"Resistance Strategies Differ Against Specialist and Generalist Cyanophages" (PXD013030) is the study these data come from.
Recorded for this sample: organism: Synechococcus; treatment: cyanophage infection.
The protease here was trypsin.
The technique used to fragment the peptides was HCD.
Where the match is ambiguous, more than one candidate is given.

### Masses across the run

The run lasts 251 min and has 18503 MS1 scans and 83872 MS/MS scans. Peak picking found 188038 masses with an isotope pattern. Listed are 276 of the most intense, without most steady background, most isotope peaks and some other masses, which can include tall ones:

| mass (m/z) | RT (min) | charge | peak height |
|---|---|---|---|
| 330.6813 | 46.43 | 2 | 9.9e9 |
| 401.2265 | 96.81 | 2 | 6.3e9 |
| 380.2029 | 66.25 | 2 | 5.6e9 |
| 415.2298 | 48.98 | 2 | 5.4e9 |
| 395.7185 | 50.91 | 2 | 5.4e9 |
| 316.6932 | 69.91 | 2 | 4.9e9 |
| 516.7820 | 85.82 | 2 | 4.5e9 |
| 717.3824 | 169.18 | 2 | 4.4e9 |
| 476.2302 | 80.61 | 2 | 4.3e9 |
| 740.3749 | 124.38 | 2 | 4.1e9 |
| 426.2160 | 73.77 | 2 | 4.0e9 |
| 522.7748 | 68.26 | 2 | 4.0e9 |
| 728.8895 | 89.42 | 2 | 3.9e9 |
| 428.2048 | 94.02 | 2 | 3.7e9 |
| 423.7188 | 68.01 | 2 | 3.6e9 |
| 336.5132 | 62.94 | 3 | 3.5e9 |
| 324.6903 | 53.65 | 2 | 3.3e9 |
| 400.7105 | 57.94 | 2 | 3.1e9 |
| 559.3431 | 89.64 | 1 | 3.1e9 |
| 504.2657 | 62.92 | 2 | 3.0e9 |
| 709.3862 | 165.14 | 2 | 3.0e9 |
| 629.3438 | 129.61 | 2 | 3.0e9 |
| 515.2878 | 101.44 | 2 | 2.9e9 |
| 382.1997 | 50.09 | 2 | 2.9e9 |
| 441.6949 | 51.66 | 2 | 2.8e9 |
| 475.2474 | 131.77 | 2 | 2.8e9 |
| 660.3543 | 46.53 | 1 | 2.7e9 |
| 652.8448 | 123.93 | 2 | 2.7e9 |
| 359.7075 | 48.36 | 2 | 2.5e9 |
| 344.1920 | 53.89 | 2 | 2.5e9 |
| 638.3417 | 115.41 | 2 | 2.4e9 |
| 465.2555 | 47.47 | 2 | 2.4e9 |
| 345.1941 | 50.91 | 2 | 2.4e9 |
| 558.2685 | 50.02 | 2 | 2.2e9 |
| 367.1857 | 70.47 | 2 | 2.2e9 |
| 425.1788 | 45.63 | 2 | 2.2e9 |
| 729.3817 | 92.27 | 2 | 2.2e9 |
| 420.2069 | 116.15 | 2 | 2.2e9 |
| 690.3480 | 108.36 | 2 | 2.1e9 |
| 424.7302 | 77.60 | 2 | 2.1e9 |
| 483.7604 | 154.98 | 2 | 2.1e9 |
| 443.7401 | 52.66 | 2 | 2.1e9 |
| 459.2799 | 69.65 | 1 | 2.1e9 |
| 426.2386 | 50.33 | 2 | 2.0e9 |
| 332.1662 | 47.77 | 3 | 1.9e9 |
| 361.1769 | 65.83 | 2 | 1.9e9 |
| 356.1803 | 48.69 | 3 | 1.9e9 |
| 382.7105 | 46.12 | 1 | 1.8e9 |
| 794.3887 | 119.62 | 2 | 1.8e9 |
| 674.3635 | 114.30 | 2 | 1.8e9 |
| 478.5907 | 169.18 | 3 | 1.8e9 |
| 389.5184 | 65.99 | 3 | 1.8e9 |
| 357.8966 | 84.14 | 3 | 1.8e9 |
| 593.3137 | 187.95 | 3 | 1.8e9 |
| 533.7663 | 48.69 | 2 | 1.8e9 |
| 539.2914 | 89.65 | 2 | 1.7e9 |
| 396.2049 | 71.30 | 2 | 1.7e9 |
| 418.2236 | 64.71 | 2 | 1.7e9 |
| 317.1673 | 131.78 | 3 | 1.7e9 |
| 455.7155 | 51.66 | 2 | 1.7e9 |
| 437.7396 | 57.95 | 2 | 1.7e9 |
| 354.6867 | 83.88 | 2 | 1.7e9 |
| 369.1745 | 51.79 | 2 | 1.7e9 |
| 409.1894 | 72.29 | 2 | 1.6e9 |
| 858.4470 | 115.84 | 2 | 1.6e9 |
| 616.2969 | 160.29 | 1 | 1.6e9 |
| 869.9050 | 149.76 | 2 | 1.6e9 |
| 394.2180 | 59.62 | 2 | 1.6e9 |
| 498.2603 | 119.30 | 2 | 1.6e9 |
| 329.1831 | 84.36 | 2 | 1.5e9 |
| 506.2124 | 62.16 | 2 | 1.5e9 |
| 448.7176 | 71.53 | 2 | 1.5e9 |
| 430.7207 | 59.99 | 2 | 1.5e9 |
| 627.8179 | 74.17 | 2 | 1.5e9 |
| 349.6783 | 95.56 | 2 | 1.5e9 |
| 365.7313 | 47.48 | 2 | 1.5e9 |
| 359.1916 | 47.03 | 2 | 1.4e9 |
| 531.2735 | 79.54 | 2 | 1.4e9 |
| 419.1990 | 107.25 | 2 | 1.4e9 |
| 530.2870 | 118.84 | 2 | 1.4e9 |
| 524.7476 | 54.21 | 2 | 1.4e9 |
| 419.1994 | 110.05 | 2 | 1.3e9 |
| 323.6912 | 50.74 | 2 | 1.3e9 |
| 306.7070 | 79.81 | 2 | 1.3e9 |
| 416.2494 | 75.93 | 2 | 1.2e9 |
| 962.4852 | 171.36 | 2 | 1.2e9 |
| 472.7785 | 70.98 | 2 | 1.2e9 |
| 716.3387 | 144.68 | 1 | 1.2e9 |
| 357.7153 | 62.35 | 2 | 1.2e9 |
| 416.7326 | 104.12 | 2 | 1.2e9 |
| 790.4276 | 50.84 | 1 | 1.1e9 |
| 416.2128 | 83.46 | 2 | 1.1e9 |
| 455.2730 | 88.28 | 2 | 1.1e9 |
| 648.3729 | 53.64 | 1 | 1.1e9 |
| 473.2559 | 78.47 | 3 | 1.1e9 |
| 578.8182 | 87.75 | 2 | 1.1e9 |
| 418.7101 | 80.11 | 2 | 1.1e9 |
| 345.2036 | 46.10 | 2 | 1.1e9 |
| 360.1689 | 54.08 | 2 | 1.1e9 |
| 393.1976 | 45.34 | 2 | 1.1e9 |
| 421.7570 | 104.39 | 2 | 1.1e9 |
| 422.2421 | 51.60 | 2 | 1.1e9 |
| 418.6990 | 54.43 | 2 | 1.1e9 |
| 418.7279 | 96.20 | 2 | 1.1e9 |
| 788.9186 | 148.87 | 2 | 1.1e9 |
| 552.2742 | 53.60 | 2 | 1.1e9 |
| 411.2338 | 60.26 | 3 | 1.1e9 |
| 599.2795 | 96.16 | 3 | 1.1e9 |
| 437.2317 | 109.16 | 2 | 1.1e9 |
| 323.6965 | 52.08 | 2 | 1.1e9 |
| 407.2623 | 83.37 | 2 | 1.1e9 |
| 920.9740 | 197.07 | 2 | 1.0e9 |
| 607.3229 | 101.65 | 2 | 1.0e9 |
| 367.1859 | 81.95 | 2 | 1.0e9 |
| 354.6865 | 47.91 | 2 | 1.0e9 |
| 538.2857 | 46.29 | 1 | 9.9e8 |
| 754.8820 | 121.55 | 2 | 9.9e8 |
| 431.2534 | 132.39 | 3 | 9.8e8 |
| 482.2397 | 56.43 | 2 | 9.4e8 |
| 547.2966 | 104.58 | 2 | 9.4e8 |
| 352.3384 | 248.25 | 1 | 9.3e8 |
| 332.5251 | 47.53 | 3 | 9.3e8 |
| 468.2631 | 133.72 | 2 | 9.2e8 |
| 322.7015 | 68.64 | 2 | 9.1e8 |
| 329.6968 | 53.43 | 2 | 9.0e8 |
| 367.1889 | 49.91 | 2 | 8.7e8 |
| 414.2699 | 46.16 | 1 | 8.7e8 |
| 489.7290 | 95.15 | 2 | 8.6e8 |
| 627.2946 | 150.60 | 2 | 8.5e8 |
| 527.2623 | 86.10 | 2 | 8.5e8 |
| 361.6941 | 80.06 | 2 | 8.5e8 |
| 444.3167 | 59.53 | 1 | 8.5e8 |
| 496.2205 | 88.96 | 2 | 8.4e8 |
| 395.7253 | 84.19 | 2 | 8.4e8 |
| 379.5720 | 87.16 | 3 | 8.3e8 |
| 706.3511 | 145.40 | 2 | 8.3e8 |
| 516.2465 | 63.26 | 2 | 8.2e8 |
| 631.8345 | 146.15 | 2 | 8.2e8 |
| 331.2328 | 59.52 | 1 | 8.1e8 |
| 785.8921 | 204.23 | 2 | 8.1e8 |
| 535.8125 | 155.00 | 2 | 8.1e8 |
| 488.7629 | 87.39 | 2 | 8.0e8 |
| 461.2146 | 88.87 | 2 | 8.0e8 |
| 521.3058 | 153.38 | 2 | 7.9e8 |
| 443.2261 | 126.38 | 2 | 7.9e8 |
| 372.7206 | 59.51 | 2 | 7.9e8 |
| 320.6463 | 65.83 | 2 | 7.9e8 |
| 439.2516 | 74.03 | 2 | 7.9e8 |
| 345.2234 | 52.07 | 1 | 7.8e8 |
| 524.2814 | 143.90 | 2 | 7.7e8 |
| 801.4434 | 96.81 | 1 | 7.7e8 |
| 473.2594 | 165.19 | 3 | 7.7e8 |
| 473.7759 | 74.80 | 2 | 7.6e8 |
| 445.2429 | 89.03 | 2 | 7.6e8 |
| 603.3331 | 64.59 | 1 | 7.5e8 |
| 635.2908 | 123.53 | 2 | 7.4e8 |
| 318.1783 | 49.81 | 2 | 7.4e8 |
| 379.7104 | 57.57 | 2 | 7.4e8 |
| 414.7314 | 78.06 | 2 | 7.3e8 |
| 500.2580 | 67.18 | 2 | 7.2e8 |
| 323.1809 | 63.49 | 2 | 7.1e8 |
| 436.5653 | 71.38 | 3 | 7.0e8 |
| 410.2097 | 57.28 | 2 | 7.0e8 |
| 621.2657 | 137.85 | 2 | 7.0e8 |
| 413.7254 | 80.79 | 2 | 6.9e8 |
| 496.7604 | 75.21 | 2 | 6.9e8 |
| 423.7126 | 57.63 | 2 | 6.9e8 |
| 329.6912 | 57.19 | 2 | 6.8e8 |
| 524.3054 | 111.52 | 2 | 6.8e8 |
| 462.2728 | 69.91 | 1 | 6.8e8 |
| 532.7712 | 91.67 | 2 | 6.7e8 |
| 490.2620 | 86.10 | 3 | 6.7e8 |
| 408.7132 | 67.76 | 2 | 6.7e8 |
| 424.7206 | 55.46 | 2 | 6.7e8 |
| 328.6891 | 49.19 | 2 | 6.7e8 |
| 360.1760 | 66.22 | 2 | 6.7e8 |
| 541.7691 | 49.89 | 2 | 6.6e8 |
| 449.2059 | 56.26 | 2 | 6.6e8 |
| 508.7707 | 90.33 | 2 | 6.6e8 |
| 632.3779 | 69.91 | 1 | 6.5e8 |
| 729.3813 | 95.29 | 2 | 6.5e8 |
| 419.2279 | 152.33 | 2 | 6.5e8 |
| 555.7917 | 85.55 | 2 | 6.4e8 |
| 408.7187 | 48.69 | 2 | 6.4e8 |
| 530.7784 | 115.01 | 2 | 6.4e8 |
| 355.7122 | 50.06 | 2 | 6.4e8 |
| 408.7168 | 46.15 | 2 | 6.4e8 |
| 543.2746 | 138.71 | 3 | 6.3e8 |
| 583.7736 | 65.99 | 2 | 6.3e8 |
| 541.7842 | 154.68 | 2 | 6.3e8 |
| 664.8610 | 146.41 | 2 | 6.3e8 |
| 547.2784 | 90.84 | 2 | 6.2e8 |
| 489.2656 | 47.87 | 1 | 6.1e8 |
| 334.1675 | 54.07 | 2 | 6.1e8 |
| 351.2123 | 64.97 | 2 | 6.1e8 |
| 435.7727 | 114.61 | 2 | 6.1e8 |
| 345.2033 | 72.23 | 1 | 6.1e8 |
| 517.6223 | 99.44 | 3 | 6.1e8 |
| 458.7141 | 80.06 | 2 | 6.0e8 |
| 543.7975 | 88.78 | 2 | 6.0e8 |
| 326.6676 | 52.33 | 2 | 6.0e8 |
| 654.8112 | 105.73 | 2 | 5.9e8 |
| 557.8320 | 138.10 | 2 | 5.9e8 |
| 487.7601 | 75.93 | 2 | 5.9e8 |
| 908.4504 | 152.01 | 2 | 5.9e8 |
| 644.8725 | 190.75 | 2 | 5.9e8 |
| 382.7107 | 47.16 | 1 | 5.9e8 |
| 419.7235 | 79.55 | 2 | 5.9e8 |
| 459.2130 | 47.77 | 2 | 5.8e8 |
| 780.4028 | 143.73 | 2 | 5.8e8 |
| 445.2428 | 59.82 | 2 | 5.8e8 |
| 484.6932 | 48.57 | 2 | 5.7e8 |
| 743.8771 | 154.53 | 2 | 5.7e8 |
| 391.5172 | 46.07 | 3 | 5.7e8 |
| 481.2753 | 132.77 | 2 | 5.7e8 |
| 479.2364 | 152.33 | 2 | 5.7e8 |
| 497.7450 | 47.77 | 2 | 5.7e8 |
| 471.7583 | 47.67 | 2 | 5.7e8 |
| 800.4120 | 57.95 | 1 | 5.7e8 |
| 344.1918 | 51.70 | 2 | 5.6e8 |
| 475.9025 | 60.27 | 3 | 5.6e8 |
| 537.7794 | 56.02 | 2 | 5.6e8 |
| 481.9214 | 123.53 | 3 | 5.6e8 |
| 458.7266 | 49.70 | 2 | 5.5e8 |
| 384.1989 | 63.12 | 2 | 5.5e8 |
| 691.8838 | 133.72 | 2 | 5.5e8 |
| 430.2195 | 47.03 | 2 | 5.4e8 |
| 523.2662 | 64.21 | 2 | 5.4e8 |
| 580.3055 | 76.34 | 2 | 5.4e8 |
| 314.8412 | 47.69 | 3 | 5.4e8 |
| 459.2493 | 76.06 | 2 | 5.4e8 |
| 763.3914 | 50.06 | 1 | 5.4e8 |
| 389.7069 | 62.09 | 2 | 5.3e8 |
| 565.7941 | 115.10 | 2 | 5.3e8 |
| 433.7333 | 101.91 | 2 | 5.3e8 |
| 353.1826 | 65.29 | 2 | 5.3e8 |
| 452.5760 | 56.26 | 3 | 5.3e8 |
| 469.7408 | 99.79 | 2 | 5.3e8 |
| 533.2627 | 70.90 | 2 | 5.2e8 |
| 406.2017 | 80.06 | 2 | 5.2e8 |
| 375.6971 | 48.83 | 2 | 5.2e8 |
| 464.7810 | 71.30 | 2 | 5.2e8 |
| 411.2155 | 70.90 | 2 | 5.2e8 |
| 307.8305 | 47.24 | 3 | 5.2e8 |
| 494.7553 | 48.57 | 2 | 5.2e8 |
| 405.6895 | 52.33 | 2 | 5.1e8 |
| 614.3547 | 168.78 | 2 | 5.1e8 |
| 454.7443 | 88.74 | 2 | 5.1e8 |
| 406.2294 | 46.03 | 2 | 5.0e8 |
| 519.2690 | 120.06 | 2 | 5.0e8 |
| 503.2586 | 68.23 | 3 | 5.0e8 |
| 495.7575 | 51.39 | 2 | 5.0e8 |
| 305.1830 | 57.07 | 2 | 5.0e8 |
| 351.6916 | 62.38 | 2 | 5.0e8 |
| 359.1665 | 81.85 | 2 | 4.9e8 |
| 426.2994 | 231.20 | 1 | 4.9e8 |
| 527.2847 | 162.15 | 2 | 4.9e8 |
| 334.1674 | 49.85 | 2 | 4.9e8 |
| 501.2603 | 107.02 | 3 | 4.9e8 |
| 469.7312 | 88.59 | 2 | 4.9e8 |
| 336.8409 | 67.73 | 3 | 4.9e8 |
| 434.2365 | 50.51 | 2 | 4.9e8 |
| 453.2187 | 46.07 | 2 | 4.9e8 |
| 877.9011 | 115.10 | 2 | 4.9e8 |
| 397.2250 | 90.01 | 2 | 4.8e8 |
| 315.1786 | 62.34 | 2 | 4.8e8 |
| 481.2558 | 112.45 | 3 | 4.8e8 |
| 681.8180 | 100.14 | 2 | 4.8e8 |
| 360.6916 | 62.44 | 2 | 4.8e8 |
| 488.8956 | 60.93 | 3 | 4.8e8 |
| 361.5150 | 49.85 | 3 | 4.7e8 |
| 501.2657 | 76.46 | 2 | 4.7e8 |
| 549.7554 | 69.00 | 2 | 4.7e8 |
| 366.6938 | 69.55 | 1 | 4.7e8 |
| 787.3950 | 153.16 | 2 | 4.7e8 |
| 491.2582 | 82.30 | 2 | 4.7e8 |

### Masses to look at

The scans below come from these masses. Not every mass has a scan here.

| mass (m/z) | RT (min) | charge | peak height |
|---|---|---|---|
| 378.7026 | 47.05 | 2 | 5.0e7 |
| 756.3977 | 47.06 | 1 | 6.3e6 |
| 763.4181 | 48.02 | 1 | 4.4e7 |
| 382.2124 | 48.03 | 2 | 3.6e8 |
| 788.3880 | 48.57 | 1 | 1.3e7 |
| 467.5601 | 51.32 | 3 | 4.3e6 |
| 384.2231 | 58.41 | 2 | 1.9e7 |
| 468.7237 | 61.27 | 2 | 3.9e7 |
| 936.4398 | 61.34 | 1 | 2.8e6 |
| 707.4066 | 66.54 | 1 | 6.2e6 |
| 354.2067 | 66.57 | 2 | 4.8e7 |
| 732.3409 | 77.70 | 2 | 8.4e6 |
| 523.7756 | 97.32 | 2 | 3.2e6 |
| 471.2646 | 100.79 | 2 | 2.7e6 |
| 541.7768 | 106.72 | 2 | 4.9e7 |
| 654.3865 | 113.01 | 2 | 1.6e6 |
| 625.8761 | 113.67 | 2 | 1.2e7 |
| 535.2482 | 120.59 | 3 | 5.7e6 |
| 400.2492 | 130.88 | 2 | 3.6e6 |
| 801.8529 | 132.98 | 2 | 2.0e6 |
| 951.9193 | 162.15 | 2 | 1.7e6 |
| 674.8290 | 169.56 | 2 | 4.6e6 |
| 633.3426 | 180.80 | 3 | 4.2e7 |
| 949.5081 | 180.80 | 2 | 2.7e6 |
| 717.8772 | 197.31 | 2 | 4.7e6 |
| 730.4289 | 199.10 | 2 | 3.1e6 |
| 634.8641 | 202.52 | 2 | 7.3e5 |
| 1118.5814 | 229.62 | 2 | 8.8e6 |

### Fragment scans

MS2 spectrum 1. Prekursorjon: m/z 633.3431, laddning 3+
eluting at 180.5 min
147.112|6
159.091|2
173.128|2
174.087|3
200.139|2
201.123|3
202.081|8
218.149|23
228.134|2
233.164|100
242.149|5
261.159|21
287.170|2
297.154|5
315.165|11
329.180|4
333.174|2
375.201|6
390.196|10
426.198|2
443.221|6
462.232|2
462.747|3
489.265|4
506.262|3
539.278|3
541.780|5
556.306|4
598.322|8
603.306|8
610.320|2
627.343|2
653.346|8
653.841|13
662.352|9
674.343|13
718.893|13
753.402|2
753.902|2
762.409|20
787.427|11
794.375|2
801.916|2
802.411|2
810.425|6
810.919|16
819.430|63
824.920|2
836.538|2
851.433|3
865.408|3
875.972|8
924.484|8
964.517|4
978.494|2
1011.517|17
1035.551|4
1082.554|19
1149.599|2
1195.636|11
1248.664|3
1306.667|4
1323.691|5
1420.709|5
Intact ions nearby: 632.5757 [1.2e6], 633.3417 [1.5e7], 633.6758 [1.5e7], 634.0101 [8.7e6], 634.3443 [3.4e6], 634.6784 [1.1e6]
Marked peaks: y1 147.112, y2 218.149, y3 333.174, y4 390.196, y5 489.265, y6 603.306, y7 674.343, y8 787.427, y9 924.484, y9^2 462.747, y10 1011.517, y10^2 506.262, y11 1082.554, y11^2 541.780, y12 1195.636, y12^2 598.322, y13 1323.691, y13^2 662.352, y14^2 718.893, y15^2 762.409, y16^2 819.430, y17^2 875.972, b2 261.159, b3 375.201, b4 462.232, y2-H2O 200.139, y2-NH3 201.123, y3-H2O 315.165, y13-NH3 1306.667, y13-H2O^2 653.346, y13-NH3^2 653.841, y15-H2O^2 753.402, y15-NH3^2 753.902, y16-H2O^2 810.425, y16-NH3^2 810.919, a2 233.164, int NS-CO 174.087, int NS 202.081, int IN 228.134, int LQ 242.149, int SLQ 329.180, int NSLQ 443.221
Shortlist: {"FINSLQLASHLANVGDAK": "99%"}

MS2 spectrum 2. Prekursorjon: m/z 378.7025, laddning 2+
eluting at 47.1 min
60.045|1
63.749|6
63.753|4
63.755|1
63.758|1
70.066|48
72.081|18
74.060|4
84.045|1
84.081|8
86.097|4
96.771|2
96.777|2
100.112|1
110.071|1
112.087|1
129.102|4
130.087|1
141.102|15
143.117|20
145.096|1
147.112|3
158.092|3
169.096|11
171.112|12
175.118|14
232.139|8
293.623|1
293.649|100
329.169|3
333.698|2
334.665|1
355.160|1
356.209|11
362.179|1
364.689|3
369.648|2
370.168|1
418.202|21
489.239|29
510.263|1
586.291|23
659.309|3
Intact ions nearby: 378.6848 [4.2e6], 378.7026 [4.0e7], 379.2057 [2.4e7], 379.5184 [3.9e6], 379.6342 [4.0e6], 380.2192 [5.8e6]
Marked peaks: y1 175.118, y2 232.139, y4 418.202, y5 489.239, y6 586.291, y6^2 293.649, y7^2 329.169, b2 171.112, y1-NH3 158.092, a2 143.117, int AP-CO 141.102, int AP 169.096, int PAGE 355.160, immonium P 70.066, immonium V 72.081, immonium E-H2O 84.045, immonium R-NH3 112.087
Shortlist: {"VAPAGEGR": "99%"}

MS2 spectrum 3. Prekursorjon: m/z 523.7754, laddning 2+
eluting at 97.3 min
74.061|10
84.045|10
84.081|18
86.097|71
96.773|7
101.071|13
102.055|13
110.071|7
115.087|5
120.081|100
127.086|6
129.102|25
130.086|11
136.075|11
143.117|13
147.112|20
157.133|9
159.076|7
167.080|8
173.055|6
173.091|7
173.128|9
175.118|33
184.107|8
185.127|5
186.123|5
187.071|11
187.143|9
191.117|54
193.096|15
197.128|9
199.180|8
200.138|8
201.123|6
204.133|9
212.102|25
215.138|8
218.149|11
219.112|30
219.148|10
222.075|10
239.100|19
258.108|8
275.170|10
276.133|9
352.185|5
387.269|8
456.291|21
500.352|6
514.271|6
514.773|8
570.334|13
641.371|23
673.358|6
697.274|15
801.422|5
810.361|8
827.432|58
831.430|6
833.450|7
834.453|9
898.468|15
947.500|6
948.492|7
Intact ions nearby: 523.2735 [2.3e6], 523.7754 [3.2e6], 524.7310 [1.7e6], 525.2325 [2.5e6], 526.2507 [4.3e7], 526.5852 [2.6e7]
Marked peaks: y1 175.118, y4 456.291, y5 570.334, y6 641.371, y8 827.432, y9 898.468, b2 219.112, b3 276.133, a2 191.117, parent-H2O^2 514.271, int IA-CO 157.133, int GE-CO 159.076, int NP-CO 184.107, int IA 185.127, int GE 187.071, int NP 212.102, int AGE 258.108, immonium E-H2O 84.045, immonium L/I 86.097, immonium E 102.055, immonium F 120.081, parent-H2O^2 isotope 514.773
Shortlist: {"FAGEANPIAR via the M+1 peak": "99%"}

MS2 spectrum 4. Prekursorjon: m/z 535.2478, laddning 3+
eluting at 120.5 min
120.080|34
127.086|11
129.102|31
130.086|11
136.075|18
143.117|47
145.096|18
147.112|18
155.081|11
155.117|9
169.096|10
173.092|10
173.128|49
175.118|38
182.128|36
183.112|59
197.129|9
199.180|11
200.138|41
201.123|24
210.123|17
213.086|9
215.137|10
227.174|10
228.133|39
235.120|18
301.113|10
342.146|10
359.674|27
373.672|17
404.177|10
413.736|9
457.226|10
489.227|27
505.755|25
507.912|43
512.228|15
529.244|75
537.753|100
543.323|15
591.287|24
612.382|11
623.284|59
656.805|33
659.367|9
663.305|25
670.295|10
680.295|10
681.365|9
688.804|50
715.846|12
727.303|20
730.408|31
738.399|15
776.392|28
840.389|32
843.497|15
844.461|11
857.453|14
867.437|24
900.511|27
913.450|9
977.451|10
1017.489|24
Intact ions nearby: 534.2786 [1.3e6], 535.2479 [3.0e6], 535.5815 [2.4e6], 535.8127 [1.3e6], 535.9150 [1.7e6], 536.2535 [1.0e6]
Marked peaks: y1 175.118, y5 727.303, y6 840.389, y7 977.451, y7^2 489.227, y8^2 537.753, y10^2 623.284, y11^2 688.804, b2 228.133, y5-CH4SO 663.305, y6-CH4SO 776.392, y7-CH4SO 913.450, y7-CH4SO^2 457.226, y8-CH4SO^2 505.755, y10-CH4SO^2 591.287, y11-CH4SO^2 656.805, y11-NH3^2 680.295, b2-H2O 210.123, b3-NH3 342.146, b5-H2O 512.228, b7-H2O^2 373.672, a2 200.138, parent-H2O^3 529.244, immonium F 120.080
Shortlist: {"QVMGNPHLM[+15.9949]EFER": "99%"}

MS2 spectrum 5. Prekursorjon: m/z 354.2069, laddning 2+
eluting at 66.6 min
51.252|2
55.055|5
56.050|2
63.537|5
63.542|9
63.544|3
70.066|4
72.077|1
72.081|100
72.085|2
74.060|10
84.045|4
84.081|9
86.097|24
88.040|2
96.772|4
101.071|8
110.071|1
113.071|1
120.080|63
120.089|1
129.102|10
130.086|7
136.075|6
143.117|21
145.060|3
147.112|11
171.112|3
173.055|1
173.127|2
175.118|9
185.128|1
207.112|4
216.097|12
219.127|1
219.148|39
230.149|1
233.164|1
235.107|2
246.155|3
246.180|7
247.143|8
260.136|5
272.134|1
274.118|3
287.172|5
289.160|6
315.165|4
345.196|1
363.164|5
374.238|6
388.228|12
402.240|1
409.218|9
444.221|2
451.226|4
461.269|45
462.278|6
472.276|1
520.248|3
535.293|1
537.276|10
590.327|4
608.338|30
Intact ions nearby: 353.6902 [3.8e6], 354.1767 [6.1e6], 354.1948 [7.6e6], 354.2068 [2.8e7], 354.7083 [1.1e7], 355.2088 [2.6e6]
Marked peaks: y1 147.112, y2 246.180, y4 374.238, y5 461.269, y6 608.338, b2 247.143, y1-H2O 129.102, y1-NH3 130.086, y6-H2O 590.327, b5-H2O 444.221, a2 219.148, int AV-CO 143.117, int SG 145.060, int AV 171.112, int FS-CO 207.112, int SGA 216.097, int FS 235.107, int SGAV 315.165, int FSGA 363.164, immonium V 72.081, immonium K-NH3 84.081, immonium F 120.080
Shortlist: {"VFSGAVK": "98%"}

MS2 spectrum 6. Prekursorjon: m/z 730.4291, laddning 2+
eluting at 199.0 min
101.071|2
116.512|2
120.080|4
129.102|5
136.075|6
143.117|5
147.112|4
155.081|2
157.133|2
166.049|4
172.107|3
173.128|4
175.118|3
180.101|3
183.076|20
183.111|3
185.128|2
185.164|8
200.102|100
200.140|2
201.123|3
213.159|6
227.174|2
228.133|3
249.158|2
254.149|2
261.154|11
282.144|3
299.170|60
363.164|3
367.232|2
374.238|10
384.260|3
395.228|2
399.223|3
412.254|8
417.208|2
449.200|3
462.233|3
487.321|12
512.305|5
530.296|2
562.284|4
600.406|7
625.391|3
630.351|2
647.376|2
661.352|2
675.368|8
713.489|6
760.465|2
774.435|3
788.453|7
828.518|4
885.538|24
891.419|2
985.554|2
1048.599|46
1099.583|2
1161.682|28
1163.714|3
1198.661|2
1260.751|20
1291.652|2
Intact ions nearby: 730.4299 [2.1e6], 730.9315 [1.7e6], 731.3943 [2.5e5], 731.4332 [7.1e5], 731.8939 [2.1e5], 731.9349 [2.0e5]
Marked peaks: y1 147.112, y2 261.154, y3 374.238, y4 487.321, y5 600.406, y6 713.489, y7 828.518, y8 885.538, y9 1048.599, y10 1161.682, y11 1260.751, b2 200.102, b3 299.170, b4 412.254, y1-H2O 129.102, b2-NH3 183.076, b3-NH3 282.144, b4-NH3 395.228, a2 172.107, a4 384.260, int VI-CO 185.164, int QV-CO 200.140, int VI 213.159, int IL 227.174, int QV 228.133, int GDIL 399.223, int IYGD 449.200, immonium Q 101.071, immonium Y 136.075
Shortlist: {"AQVIYGDILLLNK": "99%"}

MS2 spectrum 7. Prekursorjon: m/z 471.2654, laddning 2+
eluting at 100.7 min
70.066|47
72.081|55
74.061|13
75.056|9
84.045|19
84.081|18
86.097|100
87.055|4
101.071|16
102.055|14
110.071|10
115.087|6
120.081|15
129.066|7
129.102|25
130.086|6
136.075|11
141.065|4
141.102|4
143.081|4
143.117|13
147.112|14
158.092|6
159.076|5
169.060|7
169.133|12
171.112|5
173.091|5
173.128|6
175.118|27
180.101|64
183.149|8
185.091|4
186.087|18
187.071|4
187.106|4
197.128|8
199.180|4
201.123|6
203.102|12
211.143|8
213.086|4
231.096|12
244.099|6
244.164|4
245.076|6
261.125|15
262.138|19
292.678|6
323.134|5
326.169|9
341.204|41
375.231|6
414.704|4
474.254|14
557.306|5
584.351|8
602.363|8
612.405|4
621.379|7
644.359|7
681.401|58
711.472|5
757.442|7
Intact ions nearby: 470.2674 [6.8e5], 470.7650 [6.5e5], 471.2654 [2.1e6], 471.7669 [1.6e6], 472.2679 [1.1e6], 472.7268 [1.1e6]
Marked peaks: y1 175.118, y5 584.351, y5^2 292.678, y6 681.401, y6^2 341.204, b2 261.125, y1-NH3 158.092, b2-CH4SO 197.128, immonium P 70.066, immonium Q-NH3 84.045, immonium L/I 86.097, immonium Q 101.071
Shortlist: {"LM[+15.9949]PPAQLR": "85%"}

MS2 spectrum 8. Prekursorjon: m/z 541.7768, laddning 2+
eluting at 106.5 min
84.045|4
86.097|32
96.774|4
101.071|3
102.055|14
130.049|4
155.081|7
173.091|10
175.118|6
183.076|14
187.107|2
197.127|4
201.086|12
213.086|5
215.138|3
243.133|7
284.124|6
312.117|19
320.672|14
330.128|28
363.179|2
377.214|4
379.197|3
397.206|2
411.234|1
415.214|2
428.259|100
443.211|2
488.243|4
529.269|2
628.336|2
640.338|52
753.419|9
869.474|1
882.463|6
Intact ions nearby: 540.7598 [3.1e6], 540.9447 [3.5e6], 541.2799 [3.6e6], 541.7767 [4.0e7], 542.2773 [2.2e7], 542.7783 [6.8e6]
Marked peaks: y1 175.118, y4 428.259, y6 640.338, y6^2 320.672, y7 753.419, y7^2 377.214, y8 882.463, b2 201.086, b3 330.128, b4 443.211, y4-NH3 411.234, b2-H2O 183.076, b3-H2O 312.117, a1 102.055, a2 173.091, a4 415.214, int PG 155.081, int PD 213.086, int EL-CO 215.138, int EL 243.133, immonium E-H2O 84.045, immonium L/I 86.097
Shortlist: {"EAELPDPGVR": "99%"}

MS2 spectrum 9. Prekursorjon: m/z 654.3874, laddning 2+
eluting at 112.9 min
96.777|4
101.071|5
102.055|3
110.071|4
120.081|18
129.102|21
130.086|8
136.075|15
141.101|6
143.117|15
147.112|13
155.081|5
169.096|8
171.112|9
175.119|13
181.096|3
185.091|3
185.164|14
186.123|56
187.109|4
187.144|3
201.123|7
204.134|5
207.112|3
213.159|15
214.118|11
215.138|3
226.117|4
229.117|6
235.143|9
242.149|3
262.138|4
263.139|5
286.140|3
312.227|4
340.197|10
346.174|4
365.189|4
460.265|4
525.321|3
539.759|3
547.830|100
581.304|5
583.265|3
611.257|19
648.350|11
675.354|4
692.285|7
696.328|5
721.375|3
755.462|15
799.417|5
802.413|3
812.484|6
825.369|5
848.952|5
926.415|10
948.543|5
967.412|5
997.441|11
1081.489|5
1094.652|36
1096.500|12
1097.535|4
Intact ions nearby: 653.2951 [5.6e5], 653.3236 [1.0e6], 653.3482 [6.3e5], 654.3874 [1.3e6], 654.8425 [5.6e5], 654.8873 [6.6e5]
Marked peaks: y1 147.112, y2 262.138, y7 755.462, y10 1094.652, y10^2 547.830, b2 214.118, y1-H2O 129.102, y1-NH3 130.086, a2 186.123, int PGK[+57.0215] 340.197
Shortlist: {"NVPGK[+57.0215]PGLLLDK": "35%"}

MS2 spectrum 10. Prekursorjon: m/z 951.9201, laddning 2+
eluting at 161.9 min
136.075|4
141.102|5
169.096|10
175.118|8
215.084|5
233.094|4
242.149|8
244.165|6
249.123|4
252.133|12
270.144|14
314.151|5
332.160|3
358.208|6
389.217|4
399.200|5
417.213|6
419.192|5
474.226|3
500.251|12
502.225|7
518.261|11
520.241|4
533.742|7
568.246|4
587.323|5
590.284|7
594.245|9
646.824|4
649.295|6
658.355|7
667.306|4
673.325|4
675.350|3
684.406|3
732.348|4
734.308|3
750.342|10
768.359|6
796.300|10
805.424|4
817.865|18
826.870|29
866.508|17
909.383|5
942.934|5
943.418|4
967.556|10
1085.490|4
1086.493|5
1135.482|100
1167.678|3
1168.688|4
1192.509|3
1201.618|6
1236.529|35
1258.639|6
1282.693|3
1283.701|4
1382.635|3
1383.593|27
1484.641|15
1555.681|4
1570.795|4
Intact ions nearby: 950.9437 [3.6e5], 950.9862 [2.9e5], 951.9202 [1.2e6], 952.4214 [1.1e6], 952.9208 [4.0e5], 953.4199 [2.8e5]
Marked peaks: y1 175.118, y4 594.245, y6 796.300, y7 909.383, y9 1135.482, y9^2 568.246, y10 1236.529, y11 1383.593, y12 1484.641, y13 1555.681, y14^2 826.870, b4 419.192, b5 520.241, b6 667.306, b7 768.359, y12-NH3^2 734.308, y14-H2O^2 817.865, b2-H2O 233.094, b5-H2O 502.225, b6-H2O 649.295, b7-H2O 750.342, int PA-CO 141.102, int PA 169.096, int TF 249.123, int PAT-H2O 252.133, int PAT 270.144, int PATF 417.213, int PATFT 518.261, immonium Y 136.075
Shortlist: {"YSPATFTPEISDQMC[+57.0215]R": "99%"}

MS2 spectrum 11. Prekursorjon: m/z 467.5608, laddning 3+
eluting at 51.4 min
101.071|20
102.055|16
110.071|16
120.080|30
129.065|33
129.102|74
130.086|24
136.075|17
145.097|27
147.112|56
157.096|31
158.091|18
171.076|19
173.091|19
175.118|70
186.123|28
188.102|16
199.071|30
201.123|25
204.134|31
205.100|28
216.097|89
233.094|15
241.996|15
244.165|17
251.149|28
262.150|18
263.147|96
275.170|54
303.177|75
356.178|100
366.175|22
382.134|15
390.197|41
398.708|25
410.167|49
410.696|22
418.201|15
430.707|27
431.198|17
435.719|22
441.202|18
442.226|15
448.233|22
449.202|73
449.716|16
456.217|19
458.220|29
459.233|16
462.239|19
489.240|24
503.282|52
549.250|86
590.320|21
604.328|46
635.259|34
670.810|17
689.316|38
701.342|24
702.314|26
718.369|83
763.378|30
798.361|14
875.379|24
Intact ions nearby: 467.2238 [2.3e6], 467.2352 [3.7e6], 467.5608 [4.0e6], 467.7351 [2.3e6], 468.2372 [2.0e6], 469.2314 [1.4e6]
Marked peaks: y1 175.118, y3 303.177, y4 418.201, y5 489.240, y7 689.316, y9 875.379, b4^2 263.147, b6^2 356.178, b8^2 456.217, b10^2 549.250, y1-NH3 158.091, immonium E 102.055
Shortlist: {"RRPDADAEADAGR via the M+1 peak": "99%"}

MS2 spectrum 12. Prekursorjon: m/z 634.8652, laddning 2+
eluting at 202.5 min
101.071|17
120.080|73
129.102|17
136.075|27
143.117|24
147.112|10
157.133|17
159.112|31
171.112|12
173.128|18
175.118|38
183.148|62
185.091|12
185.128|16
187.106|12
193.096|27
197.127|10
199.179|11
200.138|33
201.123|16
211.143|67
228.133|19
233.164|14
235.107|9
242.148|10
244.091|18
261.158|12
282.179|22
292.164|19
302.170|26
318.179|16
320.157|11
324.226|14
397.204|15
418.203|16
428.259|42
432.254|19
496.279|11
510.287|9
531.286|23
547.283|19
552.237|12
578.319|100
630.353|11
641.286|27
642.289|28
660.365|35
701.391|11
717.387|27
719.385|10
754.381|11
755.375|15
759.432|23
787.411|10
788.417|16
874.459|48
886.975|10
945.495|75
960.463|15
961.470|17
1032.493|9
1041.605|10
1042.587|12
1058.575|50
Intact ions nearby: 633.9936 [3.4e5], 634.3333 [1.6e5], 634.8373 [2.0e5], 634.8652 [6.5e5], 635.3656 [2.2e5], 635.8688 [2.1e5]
Marked peaks: y1 175.118, y4 432.254, y5 547.283, y6 660.365, y7 759.432, y8 874.459, y9 945.495, y10 1058.575, y11^2 578.319, b2 211.143, b3 324.226, b5 510.287, a2 183.148, int PLA 282.179, int PLAD 397.204
Shortlist: {"LPLADVLDLSGR": "99%"}

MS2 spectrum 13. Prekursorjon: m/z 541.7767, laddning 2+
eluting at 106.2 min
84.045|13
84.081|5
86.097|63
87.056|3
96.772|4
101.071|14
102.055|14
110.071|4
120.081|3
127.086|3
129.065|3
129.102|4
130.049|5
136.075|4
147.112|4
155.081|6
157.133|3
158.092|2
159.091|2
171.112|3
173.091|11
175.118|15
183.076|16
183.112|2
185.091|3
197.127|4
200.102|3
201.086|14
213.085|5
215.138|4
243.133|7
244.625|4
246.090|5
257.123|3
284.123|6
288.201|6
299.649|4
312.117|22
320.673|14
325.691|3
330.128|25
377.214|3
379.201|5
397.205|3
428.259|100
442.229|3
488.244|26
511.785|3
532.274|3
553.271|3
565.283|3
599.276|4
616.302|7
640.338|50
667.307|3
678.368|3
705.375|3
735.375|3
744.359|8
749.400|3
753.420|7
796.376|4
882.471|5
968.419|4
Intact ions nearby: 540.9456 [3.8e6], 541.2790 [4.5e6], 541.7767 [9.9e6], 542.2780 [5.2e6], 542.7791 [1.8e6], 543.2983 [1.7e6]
Same precursor as scan 8 and at about the same time. The peaks in common include scan 8's b3, y1, y4, y6, y6^2, y7, y7^2 and y8.
Marked peaks: y1 175.118, y4 428.259, y6 640.338, y6^2 320.673, y7 753.420, y7^2 377.214, y8 882.471, b2 201.086, b3 330.128, y1-NH3 158.092, b2-H2O 183.076, b3-H2O 312.117, a1 102.055, a2 173.091, int PG-CO 127.086, int PG 155.081, int PD-CO 185.091, int PD 213.085, int EL-CO 215.138, int EL 243.133, immonium E-H2O 84.045, immonium L/I 86.097
Shortlist: {"EAELPDPGVR": "99%"}

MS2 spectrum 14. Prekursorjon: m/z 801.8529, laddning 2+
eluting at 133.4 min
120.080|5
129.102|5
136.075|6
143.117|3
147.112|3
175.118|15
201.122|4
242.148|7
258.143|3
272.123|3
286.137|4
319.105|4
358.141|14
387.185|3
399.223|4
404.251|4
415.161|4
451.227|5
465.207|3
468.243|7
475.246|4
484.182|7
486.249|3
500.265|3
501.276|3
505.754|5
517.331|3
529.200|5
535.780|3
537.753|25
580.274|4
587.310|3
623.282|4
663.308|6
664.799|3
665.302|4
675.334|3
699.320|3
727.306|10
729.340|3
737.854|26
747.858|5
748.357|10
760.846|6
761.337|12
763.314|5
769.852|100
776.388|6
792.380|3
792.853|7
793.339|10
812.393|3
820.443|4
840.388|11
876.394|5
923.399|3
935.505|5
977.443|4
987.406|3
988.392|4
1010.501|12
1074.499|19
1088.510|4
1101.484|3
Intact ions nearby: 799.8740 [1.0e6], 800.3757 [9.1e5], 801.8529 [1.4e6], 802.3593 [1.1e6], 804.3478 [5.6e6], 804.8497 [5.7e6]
Relative to scan 4, the neutral mass is about 1.03 Da lighter. Recurring here: that scan's y1, y5, y6, y7, y8^2 and y10^2.
Marked peaks: y1 175.118, y3 451.227, y4 580.274, y5 727.306, y6 840.388, y7 977.443, y8 1074.499, y8^2 537.753, y10^2 623.282, b3 358.141, b4 415.161, b5 529.200, b7 763.314, b8 876.394, y5-CH4SO 663.308, y6-CH4SO 776.388, y8-CH4SO 1010.501, y8-CH4SO^2 505.754, b5-CH4SO 465.207, b7-CH4SO 699.320, parent-CH4SO^2 769.852, parent-H2O^2 792.853, parent-NH3^2 793.339, int M[+15.9949]GN 319.105, immonium F 120.080
Shortlist: {"[-17.0265]-QVM[+15.9949]GNPHLM[+15.9949]EFER": "99%"}

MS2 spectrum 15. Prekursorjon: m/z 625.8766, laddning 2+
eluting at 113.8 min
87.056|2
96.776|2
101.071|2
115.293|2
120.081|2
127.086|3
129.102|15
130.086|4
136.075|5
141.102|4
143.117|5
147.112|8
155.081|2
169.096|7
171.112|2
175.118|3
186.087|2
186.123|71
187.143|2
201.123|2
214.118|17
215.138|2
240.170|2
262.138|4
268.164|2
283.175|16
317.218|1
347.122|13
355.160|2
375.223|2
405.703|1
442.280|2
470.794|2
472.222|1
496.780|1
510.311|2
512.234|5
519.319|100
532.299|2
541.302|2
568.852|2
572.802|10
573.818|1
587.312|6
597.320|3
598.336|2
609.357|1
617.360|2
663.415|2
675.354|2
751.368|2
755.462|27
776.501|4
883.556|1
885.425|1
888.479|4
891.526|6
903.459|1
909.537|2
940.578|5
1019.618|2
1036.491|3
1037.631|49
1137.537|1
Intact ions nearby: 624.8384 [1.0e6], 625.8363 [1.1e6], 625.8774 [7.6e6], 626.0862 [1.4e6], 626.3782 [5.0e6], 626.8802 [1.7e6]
Marked peaks: y1 147.112, y2 262.138, y3 375.223, y7 755.462, y8 883.556, y8^2 442.280, y9 940.578, y9^2 470.794, y10 1037.631, y10^2 519.319, y11^2 568.852, b2 214.118, y1-H2O 129.102, y1-NH3 130.086, y10-H2O 1019.618, y10-H2O^2 510.311, a1 87.056, a2 186.123, a3 283.175, parent-NH3^2 617.360, int PG-CO 127.086, int GL-CO 143.117, int PG 155.081, int GL 171.112, int PGL 268.164, int PGLLLD 609.357
Shortlist: {"NVPGKPGLLLDK": "99%"}

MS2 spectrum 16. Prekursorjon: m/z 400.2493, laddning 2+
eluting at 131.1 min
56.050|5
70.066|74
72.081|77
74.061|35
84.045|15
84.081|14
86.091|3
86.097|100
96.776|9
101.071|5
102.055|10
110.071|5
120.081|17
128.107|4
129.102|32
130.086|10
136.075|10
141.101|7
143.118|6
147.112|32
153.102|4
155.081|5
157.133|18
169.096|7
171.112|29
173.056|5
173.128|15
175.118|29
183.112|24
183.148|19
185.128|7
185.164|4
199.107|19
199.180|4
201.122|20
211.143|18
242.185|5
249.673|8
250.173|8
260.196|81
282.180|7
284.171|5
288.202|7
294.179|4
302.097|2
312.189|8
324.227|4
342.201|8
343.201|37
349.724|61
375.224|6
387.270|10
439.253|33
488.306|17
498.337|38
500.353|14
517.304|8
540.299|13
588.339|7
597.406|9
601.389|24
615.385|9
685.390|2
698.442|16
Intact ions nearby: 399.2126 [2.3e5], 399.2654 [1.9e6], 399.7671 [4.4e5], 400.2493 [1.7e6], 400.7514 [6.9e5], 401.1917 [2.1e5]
Marked peaks: y1 147.112, y2 260.196, y3 375.224, y4 488.306, y5 601.389, y6 698.442, y6^2 349.724, b2 199.107, b3 312.189, b5 540.299, y1-H2O 129.102, y1-NH3 130.086, y2-H2O 242.185, b3-H2O 294.179, a1 74.061, a2 171.112, int PL-CO 183.148, int PL 211.143, int PLL 324.227, int LLD 342.201, int PLLD 439.253, immonium P 70.066, immonium K-NH3 84.081, immonium L/I 86.097
Shortlist: {"TPLLDIK": "99%"}

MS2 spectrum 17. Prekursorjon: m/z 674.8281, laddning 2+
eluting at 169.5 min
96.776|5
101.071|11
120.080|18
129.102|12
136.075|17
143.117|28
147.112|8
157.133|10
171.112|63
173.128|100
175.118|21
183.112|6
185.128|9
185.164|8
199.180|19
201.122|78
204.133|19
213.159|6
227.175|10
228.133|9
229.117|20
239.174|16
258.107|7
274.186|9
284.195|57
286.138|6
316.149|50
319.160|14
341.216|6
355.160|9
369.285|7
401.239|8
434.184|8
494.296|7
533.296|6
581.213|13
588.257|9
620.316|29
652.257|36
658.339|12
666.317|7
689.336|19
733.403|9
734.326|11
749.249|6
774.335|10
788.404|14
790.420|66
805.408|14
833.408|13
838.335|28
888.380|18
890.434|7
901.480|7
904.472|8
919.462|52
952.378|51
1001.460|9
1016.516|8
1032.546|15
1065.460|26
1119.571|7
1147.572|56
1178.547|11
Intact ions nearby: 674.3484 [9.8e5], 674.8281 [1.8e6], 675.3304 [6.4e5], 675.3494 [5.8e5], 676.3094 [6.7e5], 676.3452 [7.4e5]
Marked peaks: y1 147.112, y2 204.133, y3 319.160, y4 434.184, y6 652.257, y7 838.335, y8 952.378, y9 1065.460, y10 1178.547, b2 171.112, b3 284.195, y1-H2O 129.102, y6-CH4SO 588.257, y7-CH4SO 774.335, y8-CH4SO 888.380, y9-CH4SO 1001.460, b5-NH3 494.296, a2 143.117, parent-NH3^2 666.317, int LLN 341.216
Shortlist: {"VALLNWAM[+15.9949]DN[+0.9840]GK": "99%"}

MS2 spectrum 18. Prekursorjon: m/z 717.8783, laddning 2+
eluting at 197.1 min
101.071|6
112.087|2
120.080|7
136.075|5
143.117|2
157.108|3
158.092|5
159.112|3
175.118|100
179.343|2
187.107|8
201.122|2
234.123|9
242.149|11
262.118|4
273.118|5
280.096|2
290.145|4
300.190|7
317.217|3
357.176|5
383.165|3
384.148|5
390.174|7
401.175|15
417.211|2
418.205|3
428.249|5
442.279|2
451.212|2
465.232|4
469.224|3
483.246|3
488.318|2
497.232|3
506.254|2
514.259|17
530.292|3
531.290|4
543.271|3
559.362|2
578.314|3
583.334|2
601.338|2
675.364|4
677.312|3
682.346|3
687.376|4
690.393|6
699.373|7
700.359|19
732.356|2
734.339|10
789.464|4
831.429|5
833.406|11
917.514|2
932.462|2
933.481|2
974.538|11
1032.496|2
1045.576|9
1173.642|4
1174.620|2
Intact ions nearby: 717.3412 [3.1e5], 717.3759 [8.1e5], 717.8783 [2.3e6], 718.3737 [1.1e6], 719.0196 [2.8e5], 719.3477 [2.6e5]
Marked peaks: y1 175.118, y4 488.318, y5 559.362, y6 690.393, y7 789.464, y8 917.514, y9 974.538, y10 1045.576, y11 1173.642, b2 262.118, b3 390.174, y1-H2O 157.108, y1-NH3 158.092, y11-H2O^2 578.314, a2 234.123, int SL 201.122, immonium Q 101.071, immonium R-NH3 112.087, immonium F 120.080
Shortlist: {"NFQAGQVMASLIR": "99%"}

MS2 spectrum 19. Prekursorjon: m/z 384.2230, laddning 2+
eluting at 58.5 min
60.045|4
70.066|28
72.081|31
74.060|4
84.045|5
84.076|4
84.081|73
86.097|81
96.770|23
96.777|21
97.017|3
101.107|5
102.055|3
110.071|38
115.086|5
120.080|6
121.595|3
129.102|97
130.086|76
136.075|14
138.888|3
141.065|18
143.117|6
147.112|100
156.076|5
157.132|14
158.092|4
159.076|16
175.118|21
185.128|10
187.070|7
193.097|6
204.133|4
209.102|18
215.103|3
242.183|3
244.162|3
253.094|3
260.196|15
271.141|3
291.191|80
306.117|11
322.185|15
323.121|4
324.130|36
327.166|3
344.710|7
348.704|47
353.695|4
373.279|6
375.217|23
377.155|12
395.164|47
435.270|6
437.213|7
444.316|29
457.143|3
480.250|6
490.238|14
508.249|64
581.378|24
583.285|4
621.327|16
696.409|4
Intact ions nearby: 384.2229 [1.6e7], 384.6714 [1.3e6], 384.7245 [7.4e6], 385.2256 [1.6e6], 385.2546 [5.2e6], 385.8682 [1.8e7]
Marked peaks: y1 147.112, y2 260.196, y3 373.279, y4 444.316, y5 581.378, y5^2 291.191, y6^2 348.704, b2 187.070, b3 324.130, b4 395.164, b5 508.249, b6 621.327, y1-H2O 129.102, y1-NH3 130.086, y2-H2O 242.183, b3-H2O 306.117, b4-H2O 377.155, b5-H2O 490.238, a2 159.076, parent-H2O^2 375.217, int AL-CO 157.132, int AL 185.128, int HA 209.102, int DH 253.094, int HAL 322.185, int HALL 435.270, int DHAL 437.213, immonium K-NH3 84.081, immonium L/I 86.097, immonium K 101.107, immonium H 110.071
Shortlist: {"ADHALLK": "99%"}

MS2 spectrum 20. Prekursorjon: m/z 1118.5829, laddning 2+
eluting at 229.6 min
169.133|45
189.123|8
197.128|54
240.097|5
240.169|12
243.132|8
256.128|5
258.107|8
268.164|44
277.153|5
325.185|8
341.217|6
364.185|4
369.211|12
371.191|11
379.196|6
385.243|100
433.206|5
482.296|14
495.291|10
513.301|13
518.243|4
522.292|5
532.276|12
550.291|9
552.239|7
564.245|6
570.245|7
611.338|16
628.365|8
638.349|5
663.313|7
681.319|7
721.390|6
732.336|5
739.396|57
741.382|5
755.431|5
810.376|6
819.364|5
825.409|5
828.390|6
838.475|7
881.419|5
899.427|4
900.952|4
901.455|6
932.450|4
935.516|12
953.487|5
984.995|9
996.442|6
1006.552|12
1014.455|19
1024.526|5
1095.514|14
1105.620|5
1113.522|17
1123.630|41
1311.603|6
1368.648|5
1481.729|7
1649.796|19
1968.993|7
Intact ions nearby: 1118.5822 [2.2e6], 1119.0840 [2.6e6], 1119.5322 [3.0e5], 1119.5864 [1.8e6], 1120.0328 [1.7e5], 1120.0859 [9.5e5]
Marked peaks: y2 189.123, y4 385.243, y5 513.301, y7 755.431, y11 1123.630, b2 277.153, b3 364.185, b6 681.319, b7 828.390, b8 899.427, b9 1014.455, b10 1113.522, b13 1368.648, b14 1481.729, y11-H2O 1105.620, b4-H2O 433.206, b5-H2O 532.276, b6-H2O 663.313, b7-H2O 810.376, b8-H2O 881.419, b9-H2O 996.442, b10-H2O 1095.514, int PTG 256.128, int PVA 268.164, int QPV 325.185, int PTGI 369.211, int IEQ 371.191, int PTGII 482.296, int PTGIIE 611.338
Shortlist: {"YLSSVMFADVPTGIIEQPVAV": "99%"}

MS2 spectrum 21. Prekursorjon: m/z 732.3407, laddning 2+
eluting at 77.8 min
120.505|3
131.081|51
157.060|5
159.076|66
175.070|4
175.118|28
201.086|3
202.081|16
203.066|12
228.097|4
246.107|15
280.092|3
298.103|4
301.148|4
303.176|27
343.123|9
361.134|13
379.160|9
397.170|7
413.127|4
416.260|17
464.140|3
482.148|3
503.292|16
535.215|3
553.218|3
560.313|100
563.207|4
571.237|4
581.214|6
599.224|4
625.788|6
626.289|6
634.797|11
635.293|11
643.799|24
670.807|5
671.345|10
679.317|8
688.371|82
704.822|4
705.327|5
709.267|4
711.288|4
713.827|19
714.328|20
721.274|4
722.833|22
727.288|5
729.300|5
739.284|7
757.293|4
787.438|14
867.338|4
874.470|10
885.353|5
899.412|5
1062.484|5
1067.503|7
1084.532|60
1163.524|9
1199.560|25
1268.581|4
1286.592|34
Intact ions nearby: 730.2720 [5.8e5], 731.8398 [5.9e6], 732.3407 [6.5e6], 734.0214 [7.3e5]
Marked peaks: y8 899.412, y9 1062.484, y10 1163.524, b2 202.081, b3 301.148, b10-H2O^2 571.237
Shortlist: {"SNVTYDDIHNTGK": "35%"}

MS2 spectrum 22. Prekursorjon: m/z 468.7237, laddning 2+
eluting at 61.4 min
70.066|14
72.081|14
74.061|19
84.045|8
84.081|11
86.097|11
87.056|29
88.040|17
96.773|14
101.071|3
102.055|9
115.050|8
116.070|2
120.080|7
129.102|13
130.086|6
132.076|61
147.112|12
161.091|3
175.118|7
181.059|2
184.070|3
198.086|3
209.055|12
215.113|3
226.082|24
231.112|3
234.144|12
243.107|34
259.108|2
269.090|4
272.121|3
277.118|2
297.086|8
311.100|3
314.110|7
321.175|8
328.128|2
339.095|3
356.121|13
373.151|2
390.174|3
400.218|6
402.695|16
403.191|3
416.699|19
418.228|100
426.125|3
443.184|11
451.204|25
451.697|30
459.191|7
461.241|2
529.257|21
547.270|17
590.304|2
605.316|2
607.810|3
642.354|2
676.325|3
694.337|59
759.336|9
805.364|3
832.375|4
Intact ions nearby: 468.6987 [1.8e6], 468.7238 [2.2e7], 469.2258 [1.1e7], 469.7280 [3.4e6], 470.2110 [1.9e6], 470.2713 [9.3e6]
Marked peaks: y1 147.112, y2 234.144, y3 321.175, y4 418.228, y5 547.270, y6 694.337, b2 243.107, b3 390.174, y1-H2O 129.102, y1-NH3 130.086, y4-H2O 400.218, y5-H2O 529.257, y6-H2O 676.325, y7-NH3 805.364, y7-H2O^2 402.695, y7-NH3^2 403.191, b2-NH3 226.082, b3-NH3 373.151, a1 87.056, a2 215.113, int FE-H2O 259.108, int PSS 272.121, int FE 277.118, immonium P 70.066, immonium E-H2O 84.045, immonium K-NH3 84.081, immonium Q 101.071, immonium E 102.055, immonium F 120.080
Shortlist: {"NQFEPSSK": "99%"}

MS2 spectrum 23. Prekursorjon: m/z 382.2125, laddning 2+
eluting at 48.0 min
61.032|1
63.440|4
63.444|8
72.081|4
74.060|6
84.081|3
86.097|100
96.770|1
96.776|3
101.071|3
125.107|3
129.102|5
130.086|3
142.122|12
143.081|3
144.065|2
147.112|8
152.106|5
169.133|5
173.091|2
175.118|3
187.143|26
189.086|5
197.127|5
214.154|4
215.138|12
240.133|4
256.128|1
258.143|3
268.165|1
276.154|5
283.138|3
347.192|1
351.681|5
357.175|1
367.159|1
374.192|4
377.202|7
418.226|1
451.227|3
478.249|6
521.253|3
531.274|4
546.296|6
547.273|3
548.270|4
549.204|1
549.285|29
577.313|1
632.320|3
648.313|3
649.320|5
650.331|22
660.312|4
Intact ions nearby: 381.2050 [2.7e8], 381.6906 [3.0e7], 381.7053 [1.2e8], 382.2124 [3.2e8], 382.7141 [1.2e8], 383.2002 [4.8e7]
Marked peaks: y1 147.112, y2 276.154, y3 377.202, y4 478.249, y5 549.285, y6 650.331, b2 215.138, y1-H2O 129.102, y1-NH3 130.086, y2-H2O 258.143, y5-H2O 531.274, y6-H2O 632.320, b2-H2O 197.127, b3-H2O 268.165, a2 187.143, int TA 173.091, immonium T 74.060, immonium K-NH3 84.081, immonium L/I 86.097
Shortlist: {"LTATTEK": "99%"}

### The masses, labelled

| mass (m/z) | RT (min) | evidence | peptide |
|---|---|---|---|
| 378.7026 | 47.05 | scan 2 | VAPAGEGR |
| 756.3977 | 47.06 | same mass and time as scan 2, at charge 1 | VAPAGEGR |
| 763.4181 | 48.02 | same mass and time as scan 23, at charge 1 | LTATTEK |
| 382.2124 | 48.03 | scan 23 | LTATTEK |
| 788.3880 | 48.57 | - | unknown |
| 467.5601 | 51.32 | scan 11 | RRPDADAEADAGR via the M+1 peak |
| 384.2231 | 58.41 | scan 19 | ADHALLK |
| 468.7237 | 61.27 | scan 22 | NQFEPSSK |
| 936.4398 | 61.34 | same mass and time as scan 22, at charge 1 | NQFEPSSK |
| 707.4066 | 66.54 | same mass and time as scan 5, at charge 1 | VFSGAVK |
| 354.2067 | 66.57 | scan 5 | VFSGAVK |
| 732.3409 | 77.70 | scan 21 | SNVTYDDIHNTGK (only a guess) |
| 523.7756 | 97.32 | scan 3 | FAGEANPIAR via the M+1 peak |
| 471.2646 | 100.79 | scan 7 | LM[+15.9949]PPAQLR |
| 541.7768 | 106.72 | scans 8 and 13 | EAELPDPGVR |
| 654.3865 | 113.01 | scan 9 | NVPGK[+57.0215]PGLLLDK (only a guess) |
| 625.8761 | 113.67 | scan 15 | NVPGKPGLLLDK |
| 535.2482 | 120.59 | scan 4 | QVMGNPHLM[+15.9949]EFER |
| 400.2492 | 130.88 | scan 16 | TPLLDIK |
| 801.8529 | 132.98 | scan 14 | [-17.0265]-QVM[+15.9949]GNPHLM[+15.9949]EFER |
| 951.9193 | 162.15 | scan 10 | YSPATFTPEISDQMC[+57.0215]R |
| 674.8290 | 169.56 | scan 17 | VALLNWAM[+15.9949]DN[+0.9840]GK |
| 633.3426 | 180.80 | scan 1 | FINSLQLASHLANVGDAK |
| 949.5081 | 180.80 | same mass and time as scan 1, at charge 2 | FINSLQLASHLANVGDAK |
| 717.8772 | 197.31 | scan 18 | NFQAGQVMASLIR |
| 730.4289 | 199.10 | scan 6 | AQVIYGDILLLNK |
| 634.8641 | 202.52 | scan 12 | LPLADVLDLSGR |
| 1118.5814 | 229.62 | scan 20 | YLSSVMFADVPTGIIEQPVAV |